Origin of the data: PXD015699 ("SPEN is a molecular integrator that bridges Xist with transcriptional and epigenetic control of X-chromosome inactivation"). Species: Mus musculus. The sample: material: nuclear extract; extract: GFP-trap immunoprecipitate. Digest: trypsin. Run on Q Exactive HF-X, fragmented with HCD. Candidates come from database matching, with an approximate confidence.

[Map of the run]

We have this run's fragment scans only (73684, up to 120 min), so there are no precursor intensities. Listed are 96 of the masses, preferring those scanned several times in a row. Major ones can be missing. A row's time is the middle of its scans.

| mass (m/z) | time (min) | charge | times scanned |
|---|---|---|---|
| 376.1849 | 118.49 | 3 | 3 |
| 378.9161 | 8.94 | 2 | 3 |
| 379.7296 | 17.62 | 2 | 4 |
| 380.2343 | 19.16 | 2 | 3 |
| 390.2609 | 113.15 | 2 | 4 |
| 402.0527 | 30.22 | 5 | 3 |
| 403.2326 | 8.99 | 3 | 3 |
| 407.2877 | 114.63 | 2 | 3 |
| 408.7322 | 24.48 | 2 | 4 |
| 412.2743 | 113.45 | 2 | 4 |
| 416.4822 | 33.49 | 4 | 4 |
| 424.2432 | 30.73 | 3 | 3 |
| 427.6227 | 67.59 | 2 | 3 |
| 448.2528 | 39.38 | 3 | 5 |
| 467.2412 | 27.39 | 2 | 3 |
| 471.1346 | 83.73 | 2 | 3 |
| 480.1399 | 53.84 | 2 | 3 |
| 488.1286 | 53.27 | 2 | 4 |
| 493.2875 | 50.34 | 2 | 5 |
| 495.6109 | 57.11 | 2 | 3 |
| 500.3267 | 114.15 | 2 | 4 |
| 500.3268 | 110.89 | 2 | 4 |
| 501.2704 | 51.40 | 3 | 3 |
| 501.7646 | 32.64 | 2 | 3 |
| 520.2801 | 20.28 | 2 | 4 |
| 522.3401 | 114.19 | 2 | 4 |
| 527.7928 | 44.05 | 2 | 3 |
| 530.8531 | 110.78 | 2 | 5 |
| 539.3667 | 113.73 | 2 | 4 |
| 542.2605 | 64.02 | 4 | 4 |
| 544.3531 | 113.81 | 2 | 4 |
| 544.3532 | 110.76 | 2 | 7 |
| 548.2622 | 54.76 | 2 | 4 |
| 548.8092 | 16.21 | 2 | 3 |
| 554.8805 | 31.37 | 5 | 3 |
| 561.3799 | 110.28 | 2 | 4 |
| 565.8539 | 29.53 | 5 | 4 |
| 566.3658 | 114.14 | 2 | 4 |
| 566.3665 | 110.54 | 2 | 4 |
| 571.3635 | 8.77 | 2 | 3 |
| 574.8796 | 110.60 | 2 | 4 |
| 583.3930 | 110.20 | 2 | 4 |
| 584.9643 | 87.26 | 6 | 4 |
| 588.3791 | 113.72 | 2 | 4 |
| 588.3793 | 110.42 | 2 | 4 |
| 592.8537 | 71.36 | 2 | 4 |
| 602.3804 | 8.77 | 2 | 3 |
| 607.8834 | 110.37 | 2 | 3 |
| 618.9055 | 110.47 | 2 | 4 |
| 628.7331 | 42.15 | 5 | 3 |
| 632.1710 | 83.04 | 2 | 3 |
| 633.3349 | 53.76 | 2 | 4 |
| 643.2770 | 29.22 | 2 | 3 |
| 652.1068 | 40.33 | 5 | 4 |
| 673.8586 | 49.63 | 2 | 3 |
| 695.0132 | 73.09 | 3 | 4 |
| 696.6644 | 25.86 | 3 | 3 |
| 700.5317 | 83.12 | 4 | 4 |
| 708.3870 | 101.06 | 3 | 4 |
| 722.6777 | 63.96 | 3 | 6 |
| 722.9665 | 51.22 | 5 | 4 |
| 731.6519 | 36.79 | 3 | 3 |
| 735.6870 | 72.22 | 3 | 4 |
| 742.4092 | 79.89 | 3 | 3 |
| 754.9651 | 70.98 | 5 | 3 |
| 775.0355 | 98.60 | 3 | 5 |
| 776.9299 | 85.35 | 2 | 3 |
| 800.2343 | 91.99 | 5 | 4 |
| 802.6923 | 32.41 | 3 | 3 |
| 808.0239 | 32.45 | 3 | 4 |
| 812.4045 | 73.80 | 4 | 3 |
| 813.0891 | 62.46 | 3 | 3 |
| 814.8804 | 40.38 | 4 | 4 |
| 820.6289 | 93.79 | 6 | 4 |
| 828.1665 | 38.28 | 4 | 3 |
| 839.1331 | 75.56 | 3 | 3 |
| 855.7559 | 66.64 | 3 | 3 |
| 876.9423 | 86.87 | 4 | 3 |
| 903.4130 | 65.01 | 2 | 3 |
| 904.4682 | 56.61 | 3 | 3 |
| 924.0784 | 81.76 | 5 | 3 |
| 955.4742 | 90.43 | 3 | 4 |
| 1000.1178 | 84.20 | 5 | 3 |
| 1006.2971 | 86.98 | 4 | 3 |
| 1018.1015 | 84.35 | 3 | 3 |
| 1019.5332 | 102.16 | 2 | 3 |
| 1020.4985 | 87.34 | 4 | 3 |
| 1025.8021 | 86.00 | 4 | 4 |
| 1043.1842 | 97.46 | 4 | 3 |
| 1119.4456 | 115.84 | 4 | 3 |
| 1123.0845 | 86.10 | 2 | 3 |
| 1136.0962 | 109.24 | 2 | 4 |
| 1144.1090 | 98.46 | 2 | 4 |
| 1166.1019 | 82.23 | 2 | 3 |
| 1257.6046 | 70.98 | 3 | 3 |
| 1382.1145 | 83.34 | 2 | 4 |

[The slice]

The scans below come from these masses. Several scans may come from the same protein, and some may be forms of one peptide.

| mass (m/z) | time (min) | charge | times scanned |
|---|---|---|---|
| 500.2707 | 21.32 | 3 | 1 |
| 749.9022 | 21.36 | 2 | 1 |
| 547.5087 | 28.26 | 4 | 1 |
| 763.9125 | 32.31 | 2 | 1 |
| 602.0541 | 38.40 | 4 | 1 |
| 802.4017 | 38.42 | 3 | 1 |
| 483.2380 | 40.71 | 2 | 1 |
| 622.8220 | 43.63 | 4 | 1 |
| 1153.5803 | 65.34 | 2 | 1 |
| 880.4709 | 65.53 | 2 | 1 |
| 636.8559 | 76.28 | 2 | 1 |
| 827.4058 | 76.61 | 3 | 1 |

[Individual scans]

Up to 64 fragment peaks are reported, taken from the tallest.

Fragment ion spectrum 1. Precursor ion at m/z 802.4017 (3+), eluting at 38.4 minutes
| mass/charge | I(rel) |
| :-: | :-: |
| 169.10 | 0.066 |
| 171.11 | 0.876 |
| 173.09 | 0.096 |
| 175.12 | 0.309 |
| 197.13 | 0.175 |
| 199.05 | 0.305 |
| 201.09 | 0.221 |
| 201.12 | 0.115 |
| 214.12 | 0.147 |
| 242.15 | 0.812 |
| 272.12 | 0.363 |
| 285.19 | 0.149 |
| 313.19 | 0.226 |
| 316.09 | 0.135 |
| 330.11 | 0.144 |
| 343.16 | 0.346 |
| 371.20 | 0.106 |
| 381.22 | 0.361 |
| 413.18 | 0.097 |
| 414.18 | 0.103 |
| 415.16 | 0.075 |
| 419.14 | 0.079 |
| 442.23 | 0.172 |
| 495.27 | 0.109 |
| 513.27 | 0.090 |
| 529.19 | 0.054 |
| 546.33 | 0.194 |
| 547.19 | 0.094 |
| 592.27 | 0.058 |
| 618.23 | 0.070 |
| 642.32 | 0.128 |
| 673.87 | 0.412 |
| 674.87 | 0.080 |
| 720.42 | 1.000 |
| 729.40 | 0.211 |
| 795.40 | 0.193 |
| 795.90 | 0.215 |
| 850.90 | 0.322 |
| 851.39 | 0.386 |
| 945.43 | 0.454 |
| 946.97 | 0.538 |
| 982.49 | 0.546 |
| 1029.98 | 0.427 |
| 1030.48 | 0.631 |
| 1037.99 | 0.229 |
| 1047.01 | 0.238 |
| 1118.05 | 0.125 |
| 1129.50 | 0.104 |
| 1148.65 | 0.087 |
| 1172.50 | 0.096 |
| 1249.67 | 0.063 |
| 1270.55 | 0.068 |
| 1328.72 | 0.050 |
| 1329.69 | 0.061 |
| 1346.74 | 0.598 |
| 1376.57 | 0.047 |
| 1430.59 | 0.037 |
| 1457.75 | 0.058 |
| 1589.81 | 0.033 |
Shortlist:
* VAAAEASTDDQPTDLSLPKNPHK: 0.99
Protein: AT-rich interactive domain-containing protein 5B (Arid5b, Q8BM75)
Peak assignments: 171.11 b2; 173.09 int(AE-28); 201.09 int(AE); 201.12 int(LS); 214.12 int(AAA); 242.15 b3; 272.12 int(AAE); 285.19 a4; 313.19 b4; 343.16 int(AAAE); 381.22 y3; 419.14 int(STDD); 442.23 b5; 495.27 y4; 513.27 b6; 673.87 y12^2; 720.42 y6; 729.40 y13-17^2; 946.97 y17^2; 982.49 y18^2; 1047.01 y19^2; 1118.05 y21^2; 1148.65 y10; 1346.74 y12

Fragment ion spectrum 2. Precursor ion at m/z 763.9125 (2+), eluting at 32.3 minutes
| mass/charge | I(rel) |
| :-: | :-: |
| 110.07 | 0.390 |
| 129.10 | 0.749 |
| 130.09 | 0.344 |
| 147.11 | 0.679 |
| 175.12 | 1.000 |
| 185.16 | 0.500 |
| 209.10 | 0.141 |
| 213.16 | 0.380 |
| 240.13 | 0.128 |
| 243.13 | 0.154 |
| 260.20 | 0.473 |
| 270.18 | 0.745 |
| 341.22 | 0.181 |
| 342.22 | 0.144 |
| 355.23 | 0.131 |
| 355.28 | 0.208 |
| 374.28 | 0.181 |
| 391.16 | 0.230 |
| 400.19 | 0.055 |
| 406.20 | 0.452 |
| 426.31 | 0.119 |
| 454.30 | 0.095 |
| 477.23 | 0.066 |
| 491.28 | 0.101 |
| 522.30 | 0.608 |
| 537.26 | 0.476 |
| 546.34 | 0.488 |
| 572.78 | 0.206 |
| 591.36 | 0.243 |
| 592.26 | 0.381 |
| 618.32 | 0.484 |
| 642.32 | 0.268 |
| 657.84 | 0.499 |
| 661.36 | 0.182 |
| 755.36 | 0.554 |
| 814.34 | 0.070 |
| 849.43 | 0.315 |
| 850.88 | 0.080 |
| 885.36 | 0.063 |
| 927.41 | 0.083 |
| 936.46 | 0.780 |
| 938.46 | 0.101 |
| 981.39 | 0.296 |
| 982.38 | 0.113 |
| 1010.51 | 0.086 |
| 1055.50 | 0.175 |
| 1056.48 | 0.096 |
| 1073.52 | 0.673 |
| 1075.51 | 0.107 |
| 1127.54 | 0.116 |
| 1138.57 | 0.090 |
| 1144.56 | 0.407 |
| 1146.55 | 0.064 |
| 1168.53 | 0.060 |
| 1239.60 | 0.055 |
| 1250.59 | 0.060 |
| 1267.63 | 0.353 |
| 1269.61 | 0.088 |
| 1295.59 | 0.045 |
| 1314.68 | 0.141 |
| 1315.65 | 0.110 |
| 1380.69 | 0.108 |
Shortlist:
* VLGLAHSTSGSQEIK: 0.99
Protein: AT-rich interactive domain-containing protein 5B (Arid5b, Q8BM75)
Peak assignments: 110.07 H immonium; 129.10 y1-18; 130.09 y1-17; 147.11 y1; 185.16 a2; 209.10 int(AH); 213.16 b2; 243.13 int(EI); 260.20 y2; 270.18 b3; 426.31 a5; 454.30 b5; 537.26 y10^2; 572.78 y11^2; 591.36 b6; 657.84 y13^2; 661.36 y6; 849.43 y8; 936.46 y9; 1055.50 y10-18; 1073.52 y10; 1127.54 y11-17; 1144.56 y11; 1250.59 b13-17; 1267.63 b13; 1314.68 y13

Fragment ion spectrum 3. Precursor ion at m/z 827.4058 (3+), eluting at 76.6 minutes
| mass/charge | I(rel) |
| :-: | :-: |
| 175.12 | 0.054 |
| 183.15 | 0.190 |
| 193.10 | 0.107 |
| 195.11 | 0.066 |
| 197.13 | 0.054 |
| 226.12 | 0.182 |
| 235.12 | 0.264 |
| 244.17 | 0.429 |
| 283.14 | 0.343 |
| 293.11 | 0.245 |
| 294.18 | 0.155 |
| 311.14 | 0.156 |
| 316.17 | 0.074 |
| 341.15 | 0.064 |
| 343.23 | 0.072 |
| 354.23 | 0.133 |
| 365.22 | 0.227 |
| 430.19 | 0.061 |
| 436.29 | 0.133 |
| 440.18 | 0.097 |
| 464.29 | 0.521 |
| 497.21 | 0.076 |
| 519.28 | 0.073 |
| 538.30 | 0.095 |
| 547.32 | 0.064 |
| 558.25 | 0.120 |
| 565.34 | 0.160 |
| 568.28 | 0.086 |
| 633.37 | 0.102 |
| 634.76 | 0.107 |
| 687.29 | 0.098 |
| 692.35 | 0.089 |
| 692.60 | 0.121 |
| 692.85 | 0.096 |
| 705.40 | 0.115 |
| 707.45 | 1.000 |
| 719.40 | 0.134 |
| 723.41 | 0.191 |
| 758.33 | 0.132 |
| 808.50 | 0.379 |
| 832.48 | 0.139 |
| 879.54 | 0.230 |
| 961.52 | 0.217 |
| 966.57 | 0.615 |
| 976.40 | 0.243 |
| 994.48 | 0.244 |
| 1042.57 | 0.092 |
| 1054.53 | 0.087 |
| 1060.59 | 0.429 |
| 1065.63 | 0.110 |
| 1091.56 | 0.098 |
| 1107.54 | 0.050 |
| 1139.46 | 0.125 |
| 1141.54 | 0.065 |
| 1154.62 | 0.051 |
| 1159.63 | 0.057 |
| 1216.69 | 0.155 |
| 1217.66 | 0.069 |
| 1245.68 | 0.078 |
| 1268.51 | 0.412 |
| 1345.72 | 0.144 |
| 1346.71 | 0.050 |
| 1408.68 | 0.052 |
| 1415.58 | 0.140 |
Shortlist:
* DDKAQEASMYEFVSATPPVAVPK: 0.99
Protein: BRCA1-associated RING domain protein 1 (Bard1, O70445)
Peak assignments: 195.11 int(PP); 197.13 int(PV); 244.17 y2; 293.11 int(YE); 294.18 int(PPV); 341.15 b3-18; 343.23 y3; 354.23 y7^2; 365.22 int(PPVA); 430.19 b4; 464.29 int(PPVAV); 558.25 b5; 634.76 b11^2; 687.29 b6; 707.45 y7; 758.33 b7; 808.50 y8; 879.54 y9; 966.57 y10; 976.40 b9; 1065.63 y11; 1139.46 b10; 1268.51 b11; 1415.58 b12

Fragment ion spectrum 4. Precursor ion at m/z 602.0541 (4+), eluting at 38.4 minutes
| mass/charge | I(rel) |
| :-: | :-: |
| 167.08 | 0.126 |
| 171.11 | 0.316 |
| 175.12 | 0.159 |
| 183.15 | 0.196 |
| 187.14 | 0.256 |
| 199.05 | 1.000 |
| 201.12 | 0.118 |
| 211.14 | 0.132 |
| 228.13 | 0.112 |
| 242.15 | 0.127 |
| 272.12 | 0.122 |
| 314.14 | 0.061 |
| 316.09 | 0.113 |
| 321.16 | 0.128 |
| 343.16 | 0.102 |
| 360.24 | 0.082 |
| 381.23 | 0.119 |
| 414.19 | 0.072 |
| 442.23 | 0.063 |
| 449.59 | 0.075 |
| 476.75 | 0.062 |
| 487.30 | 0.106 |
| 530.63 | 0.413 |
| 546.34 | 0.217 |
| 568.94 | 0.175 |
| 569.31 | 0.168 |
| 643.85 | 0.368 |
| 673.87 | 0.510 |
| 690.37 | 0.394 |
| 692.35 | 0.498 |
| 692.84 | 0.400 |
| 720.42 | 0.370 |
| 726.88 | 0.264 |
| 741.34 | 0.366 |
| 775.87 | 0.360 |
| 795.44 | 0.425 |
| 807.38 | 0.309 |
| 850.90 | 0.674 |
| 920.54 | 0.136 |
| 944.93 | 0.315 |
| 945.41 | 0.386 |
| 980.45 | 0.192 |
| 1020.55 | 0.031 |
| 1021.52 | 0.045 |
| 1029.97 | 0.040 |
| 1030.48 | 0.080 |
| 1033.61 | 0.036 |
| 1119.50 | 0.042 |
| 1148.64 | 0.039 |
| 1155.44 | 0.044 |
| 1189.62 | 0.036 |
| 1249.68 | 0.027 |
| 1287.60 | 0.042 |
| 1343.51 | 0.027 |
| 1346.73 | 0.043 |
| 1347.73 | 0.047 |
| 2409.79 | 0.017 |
Same neutral mass as scan 1, in a different charge state and at about the same time. Recurring here: that scan's b2, b3, b5, y3, y6, y10, y12 and y12^2.
Shortlist:
* VAAAEASTDDQPTDLSLPKNPHK: 0.90
Protein: AT-rich interactive domain-containing protein 5B (Arid5b, Q8BM75)
Peak assignments: 171.11 b2; 242.15 b3; 381.23 y3; 442.23 b5; 449.59 y12^3; 673.87 y12^2; 720.42 y6; 920.54 y8; 1033.61 y9; 1148.64 y10; 1249.68 y11; 1346.73 y12; 1347.73 y12 13C

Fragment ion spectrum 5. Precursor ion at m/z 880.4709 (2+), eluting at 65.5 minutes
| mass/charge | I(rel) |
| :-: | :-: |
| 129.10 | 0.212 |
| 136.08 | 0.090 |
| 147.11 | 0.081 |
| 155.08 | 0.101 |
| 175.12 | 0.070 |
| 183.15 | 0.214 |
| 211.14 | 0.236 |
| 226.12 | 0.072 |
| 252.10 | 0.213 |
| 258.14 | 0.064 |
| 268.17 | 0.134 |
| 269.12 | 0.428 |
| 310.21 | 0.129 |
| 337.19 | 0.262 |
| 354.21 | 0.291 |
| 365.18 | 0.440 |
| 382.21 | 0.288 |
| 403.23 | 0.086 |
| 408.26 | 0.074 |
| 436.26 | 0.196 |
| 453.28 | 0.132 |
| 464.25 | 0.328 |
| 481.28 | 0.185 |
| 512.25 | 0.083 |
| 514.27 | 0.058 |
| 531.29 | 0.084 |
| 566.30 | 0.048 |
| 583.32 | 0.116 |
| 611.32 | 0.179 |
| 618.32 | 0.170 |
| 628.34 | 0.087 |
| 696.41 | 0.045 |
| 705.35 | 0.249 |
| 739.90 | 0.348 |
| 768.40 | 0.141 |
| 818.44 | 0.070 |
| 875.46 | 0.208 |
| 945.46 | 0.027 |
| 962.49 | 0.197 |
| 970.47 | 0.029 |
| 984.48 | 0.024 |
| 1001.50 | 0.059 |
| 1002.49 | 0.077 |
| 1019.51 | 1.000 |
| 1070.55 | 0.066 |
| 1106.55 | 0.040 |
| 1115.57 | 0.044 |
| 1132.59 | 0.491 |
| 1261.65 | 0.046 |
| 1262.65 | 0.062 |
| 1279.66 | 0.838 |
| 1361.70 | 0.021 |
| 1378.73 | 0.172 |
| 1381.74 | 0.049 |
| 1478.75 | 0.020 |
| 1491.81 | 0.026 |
Shortlist:
* NGPLVFIGSGLSSQQQK: 0.99
Protein: BRCA1-associated RING domain protein 1 (Bard1, O70445)
Peak assignments: 129.10 y1-18; 147.11 y1; 155.08 int(GP); 183.15 int(PL-28); 211.14 int(PL); 252.10 b3-17; 258.14 y2-17; 268.17 int(GPL); 269.12 b3; 310.21 int(PLV); 354.21 a4; 365.18 b4-17; 382.21 b4; 403.23 y3; 453.28 a5; 464.25 b5-17; 481.28 b5; 514.27 y4-17; 531.29 y4; 611.32 b6-17; 618.32 y5; 628.34 b6; 705.35 y6; 818.44 y7; 875.46 y8; 945.46 y9-17; 962.49 y9; 1001.50 y10-18; 1002.49 y10-17; 1019.51 y10; 1115.57 y11-17; 1132.59 y11; 1261.65 y12-18; 1262.65 y12-17; 1279.66 y12; 1361.70 y13-17; 1378.73 y13; 1491.81 y14

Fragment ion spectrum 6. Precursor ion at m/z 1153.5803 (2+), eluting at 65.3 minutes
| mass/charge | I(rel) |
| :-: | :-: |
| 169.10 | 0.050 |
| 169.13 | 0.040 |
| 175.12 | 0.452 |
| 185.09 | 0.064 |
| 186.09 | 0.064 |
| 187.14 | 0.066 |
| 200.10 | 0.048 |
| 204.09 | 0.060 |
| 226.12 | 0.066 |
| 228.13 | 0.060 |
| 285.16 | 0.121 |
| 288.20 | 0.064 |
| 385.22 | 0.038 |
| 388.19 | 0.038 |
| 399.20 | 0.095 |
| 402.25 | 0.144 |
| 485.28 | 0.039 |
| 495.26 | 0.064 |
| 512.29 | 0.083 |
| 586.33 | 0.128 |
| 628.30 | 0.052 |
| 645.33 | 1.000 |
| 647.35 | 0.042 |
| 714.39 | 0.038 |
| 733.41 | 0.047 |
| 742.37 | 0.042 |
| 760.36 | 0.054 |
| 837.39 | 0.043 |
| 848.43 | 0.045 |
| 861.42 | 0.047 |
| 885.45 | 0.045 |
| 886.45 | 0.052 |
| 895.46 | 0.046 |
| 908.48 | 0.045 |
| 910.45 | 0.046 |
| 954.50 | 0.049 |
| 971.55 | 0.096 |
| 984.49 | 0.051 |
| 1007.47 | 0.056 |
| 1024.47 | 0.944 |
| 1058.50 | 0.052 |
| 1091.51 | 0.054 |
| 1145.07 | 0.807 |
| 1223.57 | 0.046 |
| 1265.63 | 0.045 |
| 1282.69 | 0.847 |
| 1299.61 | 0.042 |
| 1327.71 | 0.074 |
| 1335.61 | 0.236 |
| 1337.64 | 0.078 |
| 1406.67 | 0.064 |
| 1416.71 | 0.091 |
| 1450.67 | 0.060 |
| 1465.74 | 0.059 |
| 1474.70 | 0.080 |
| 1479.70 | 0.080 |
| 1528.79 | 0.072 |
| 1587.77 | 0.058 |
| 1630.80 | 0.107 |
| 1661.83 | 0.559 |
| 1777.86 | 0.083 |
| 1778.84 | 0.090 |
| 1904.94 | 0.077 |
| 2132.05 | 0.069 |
Shortlist:
* NAVNIFGVRPVDYTDNENIR: 0.99
Protein: BRCA1-associated RING domain protein 1 (Bard1, O70445)
Peak assignments: 175.12 y1; 186.09 b2; 228.13 int(NI); 285.16 b3; 288.20 y2; 385.22 y3-17; 399.20 b4; 402.25 y3; 495.26 b5-17; 512.29 b5; 628.30 y5-17; 645.33 y5; 714.39 b13-18^2; 760.36 y6; 861.42 y7; 954.50 y16^2; 971.55 b9; 1024.47 y8; 1145.07 prec-17^2; 1282.69 b12; 1335.61 y11; 1474.70 y12-17; 1528.79 b14-18; 1630.80 y14-17; 1661.83 b15; 1777.86 y15-17; 1904.94 b17; 2132.05 b19

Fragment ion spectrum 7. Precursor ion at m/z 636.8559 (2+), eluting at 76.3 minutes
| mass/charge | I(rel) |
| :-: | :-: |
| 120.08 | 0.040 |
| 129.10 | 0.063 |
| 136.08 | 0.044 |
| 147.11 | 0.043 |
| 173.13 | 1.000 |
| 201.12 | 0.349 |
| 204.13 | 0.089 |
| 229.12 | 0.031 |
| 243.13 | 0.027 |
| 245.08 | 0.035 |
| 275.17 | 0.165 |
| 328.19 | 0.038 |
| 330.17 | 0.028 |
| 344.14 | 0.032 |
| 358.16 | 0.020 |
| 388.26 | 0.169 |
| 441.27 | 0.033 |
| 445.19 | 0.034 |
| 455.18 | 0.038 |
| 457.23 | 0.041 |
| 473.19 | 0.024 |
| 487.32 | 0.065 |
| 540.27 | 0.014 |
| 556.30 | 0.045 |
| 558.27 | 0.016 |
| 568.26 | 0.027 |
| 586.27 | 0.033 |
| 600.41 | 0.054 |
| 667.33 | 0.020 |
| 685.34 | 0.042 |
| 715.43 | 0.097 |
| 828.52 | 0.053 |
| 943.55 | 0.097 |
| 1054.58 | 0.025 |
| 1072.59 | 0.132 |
Shortlist:
* SLEDLDLVIAGK: 0.99
Protein: AT-rich interactive domain-containing protein 5B (Arid5b, Q8BM75)
Peak assignments: 129.10 y1-18; 147.11 y1; 173.13 a2; 201.12 b2; 204.13 y2; 229.12 int(DL); 243.13 int(LE); 245.08 int(ED); 275.17 y3; 328.19 int(DLV); 330.17 b3; 344.14 int(DLD); 358.16 int(LED); 388.26 y4; 441.27 int(LDLV); 445.19 b4; 457.23 int(DLDL); 473.19 int(EDLD); 487.32 y5; 540.27 b5-18; 558.27 b5; 600.41 y6; 715.43 y7; 828.52 y8; 943.55 y9; 1054.58 y10-18; 1072.59 y10

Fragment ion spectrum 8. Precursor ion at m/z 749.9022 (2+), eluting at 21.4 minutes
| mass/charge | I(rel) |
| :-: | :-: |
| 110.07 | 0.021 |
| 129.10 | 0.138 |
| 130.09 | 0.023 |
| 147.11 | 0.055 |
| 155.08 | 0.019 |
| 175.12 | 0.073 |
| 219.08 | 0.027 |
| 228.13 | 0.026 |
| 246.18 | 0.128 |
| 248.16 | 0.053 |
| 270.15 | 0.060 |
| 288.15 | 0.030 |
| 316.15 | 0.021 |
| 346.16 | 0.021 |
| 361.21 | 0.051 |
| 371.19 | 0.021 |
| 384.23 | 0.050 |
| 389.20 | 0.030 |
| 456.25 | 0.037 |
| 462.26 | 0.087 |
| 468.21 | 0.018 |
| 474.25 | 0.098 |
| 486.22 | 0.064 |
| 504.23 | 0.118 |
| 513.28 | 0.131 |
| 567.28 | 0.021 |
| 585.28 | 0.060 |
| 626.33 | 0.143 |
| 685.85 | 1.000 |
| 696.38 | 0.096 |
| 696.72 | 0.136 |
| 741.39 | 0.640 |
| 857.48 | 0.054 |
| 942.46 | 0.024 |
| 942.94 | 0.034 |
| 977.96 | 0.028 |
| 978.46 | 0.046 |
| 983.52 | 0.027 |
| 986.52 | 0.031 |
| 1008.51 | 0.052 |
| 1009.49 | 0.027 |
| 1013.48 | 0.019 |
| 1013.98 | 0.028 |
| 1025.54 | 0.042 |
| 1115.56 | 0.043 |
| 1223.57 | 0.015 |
Shortlist:
* INREENLRPETK: 0.99
Protein: BRCA1-associated RING domain protein 1 (Bard1, O70445)
Peak assignments: 129.10 y1-18; 130.09 y1-17; 147.11 y1; 228.13 b2; 248.16 y2; 384.23 b3; 456.25 y4-18; 474.25 y4; 486.22 int(EENL); 513.28 b4; 626.33 b10^2; 741.39 prec-17^2; 857.48 y7; 986.52 y8; 1008.51 b8-17; 1025.54 b8; 1115.56 y9

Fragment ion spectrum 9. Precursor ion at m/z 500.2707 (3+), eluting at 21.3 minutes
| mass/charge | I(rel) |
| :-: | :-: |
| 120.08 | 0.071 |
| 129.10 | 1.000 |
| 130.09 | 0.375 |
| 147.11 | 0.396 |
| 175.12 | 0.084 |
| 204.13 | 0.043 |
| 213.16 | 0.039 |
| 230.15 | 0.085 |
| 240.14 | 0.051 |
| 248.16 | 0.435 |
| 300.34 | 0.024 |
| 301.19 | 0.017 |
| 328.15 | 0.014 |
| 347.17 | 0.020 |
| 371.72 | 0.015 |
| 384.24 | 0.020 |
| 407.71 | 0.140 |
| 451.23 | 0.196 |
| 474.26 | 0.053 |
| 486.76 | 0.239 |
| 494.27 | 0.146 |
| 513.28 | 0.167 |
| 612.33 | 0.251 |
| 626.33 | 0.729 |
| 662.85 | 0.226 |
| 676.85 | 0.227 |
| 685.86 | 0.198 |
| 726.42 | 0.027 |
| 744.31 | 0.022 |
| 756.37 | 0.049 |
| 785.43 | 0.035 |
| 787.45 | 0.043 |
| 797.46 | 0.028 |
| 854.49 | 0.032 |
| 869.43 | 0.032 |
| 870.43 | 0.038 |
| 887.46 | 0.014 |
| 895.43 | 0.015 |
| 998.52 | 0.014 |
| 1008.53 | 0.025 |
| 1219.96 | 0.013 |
Same neutral mass as scan 8, at another charge and at about the same time. Recurring here: that scan's b3, b4, b10^2, y1, y2 and y4.
Shortlist:
* INREENLRPETK: 0.99
Protein: BRCA1-associated RING domain protein 1 (Bard1, O70445)
Peak assignments: 129.10 y1-18; 130.09 y1-17; 147.11 y1; 230.15 y2-18; 248.16 y2; 328.15 int(PET); 384.24 b3; 474.26 y4; 494.27 prec-18^3; 513.28 b4; 626.33 b10^2; 676.85 b11^2; 726.42 y6-17; 756.37 b6; 1008.53 b8-17

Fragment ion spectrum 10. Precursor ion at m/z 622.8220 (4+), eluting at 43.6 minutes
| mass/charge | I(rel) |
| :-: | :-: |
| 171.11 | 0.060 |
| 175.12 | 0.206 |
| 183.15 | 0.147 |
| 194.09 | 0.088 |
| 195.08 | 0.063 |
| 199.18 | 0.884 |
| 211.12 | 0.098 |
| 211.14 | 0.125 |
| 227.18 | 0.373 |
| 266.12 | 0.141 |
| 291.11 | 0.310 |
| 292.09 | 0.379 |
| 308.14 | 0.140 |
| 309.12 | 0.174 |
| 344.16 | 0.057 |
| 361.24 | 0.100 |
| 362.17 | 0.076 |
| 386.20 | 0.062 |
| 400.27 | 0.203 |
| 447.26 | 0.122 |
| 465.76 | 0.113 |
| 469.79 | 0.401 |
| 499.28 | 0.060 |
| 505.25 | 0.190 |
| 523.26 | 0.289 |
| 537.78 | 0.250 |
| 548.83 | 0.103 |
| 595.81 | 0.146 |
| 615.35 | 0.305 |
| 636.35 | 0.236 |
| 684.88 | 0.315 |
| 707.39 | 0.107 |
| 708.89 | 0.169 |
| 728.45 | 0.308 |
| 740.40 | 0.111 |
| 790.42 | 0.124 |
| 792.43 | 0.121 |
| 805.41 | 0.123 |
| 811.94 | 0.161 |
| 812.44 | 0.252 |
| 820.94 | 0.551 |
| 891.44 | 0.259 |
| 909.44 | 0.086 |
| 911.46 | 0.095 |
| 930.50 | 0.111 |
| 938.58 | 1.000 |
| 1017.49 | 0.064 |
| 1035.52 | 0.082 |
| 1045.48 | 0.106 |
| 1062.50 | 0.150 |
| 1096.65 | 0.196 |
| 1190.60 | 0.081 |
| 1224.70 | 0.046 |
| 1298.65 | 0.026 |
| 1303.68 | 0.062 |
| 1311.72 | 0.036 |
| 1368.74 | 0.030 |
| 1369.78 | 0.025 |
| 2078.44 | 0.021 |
Shortlist:
* HQLGSLADSYILKQETQEGKDK: 0.99
Protein: AT-rich interactive domain-containing protein 5B (Arid5b, Q8BM75)
Peak assignments: 266.12 b2; 344.16 y6-17^2; 386.20 int(KQE); 447.26 y4; 505.25 b5-18; 523.26 b5; 595.81 y10^2; 636.35 b6; 707.39 b7; 708.89 y12^2; 790.42 y13^2; 805.41 y7; 891.44 y15^2; 909.44 b9; 1045.48 y9-17; 1062.50 y9; 1190.60 y10; 1298.65 b12; 1303.68 y11

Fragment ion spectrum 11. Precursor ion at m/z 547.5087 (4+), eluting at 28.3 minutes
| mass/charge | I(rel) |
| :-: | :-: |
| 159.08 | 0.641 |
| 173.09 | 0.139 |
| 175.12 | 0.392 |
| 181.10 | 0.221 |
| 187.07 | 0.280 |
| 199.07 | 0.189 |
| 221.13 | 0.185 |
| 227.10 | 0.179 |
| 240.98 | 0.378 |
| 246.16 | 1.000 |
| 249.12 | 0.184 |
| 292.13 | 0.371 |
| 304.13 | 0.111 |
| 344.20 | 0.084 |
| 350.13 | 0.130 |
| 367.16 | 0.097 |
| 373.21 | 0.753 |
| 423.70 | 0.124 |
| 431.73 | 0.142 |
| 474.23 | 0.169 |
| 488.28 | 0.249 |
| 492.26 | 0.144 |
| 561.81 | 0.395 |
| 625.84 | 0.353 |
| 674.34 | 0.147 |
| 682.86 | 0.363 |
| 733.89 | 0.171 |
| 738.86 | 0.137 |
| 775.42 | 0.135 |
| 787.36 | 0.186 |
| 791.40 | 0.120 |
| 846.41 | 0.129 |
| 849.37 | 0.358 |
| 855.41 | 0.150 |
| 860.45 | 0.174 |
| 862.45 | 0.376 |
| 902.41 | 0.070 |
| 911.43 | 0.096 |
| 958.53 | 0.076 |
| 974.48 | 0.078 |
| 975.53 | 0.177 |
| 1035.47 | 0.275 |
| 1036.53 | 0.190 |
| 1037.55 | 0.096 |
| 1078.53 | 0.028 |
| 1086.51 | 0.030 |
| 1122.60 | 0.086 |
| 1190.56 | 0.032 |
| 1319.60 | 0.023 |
Shortlist:
* DAYQESENGAFLSHKHPEK: 0.99
Protein: AT-rich interactive domain-containing protein 5B (Arid5b, Q8BM75)
Peak assignments: 159.08 a2; 187.07 b2; 227.10 int(PE); 292.13 int(YQ); 350.13 b3; 373.21 y3; 431.73 y7^2; 492.26 y4-18; 561.81 y9^2; 625.84 y11^2; 674.34 y12-17^2; 682.86 y12^2; 738.86 y13-17^2; 775.42 y6; 846.41 y15-18^2; 855.41 y15^2; 862.45 y7; 1122.60 y9

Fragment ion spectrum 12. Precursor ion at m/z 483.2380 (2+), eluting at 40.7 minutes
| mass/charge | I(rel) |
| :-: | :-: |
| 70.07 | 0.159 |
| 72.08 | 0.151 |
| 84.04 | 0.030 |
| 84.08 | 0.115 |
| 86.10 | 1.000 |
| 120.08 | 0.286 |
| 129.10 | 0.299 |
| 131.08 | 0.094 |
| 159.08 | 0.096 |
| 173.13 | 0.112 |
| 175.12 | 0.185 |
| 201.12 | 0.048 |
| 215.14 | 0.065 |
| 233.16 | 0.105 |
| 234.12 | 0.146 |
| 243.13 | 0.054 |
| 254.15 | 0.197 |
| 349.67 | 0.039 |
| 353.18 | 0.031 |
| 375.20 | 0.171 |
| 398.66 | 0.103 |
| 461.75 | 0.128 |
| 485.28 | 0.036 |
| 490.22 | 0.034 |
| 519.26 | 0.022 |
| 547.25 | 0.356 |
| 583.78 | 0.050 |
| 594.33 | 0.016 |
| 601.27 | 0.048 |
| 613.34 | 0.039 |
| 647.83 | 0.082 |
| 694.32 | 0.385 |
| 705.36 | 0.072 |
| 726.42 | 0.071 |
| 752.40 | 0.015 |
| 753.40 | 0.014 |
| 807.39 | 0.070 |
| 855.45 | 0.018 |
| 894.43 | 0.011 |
Shortlist:
* ASLFGDAER: 0.99
Protein: BRCA1-associated RING domain protein 1 (Bard1, O70445)
Peak assignments: 84.04 E-18 immonium; 86.10 L/I immonium; 120.08 F immonium; 131.08 a2; 159.08 b2; 173.13 int(SL-28); 175.12 y1; 201.12 int(SL); 254.15 b3-18; 375.20 y3; 490.22 y4; 547.25 y5; 694.32 y6; 807.39 y7; 894.43 y8

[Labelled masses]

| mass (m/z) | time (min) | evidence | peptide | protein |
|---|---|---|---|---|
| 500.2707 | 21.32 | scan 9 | INREENLRPETK | Bard1 |
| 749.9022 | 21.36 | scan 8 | INREENLRPETK | Bard1 |
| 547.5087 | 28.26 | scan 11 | DAYQESENGAFLSHKHPEK | Arid5b |
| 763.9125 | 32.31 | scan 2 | VLGLAHSTSGSQEIK | Arid5b |
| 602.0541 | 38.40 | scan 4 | VAAAEASTDDQPTDLSLPKNPHK | Arid5b |
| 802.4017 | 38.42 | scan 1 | VAAAEASTDDQPTDLSLPKNPHK | Arid5b |
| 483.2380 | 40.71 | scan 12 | ASLFGDAER | Bard1 |
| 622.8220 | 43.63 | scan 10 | HQLGSLADSYILKQETQEGKDK | Arid5b |
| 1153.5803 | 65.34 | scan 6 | NAVNIFGVRPVDYTDNENIR | Bard1 |
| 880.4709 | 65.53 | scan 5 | NGPLVFIGSGLSSQQQK | Bard1 |
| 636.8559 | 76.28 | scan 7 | SLEDLDLVIAGK | Arid5b |
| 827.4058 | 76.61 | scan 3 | DDKAQEASMYEFVSATPPVAVPK | Bard1 |

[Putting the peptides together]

- Scans 1, 2, 4, 7, 10 and 11: 5 peptides of AT-rich interactive domain-containing protein 5B (Arid5b, Q8BM75). These scans cover residues 791-812, 860-878, 894-916, 921-935 and 1015-1026 of its 1188 residues.
- Scans 3, 5, 6, 8, 9 and 12: 5 peptides of BRCA1-associated RING domain protein 1 (Bard1, O70445). These scans cover residues 122-130, 164-186, 207-218, 509-528 and 555-571 of its 765 residues.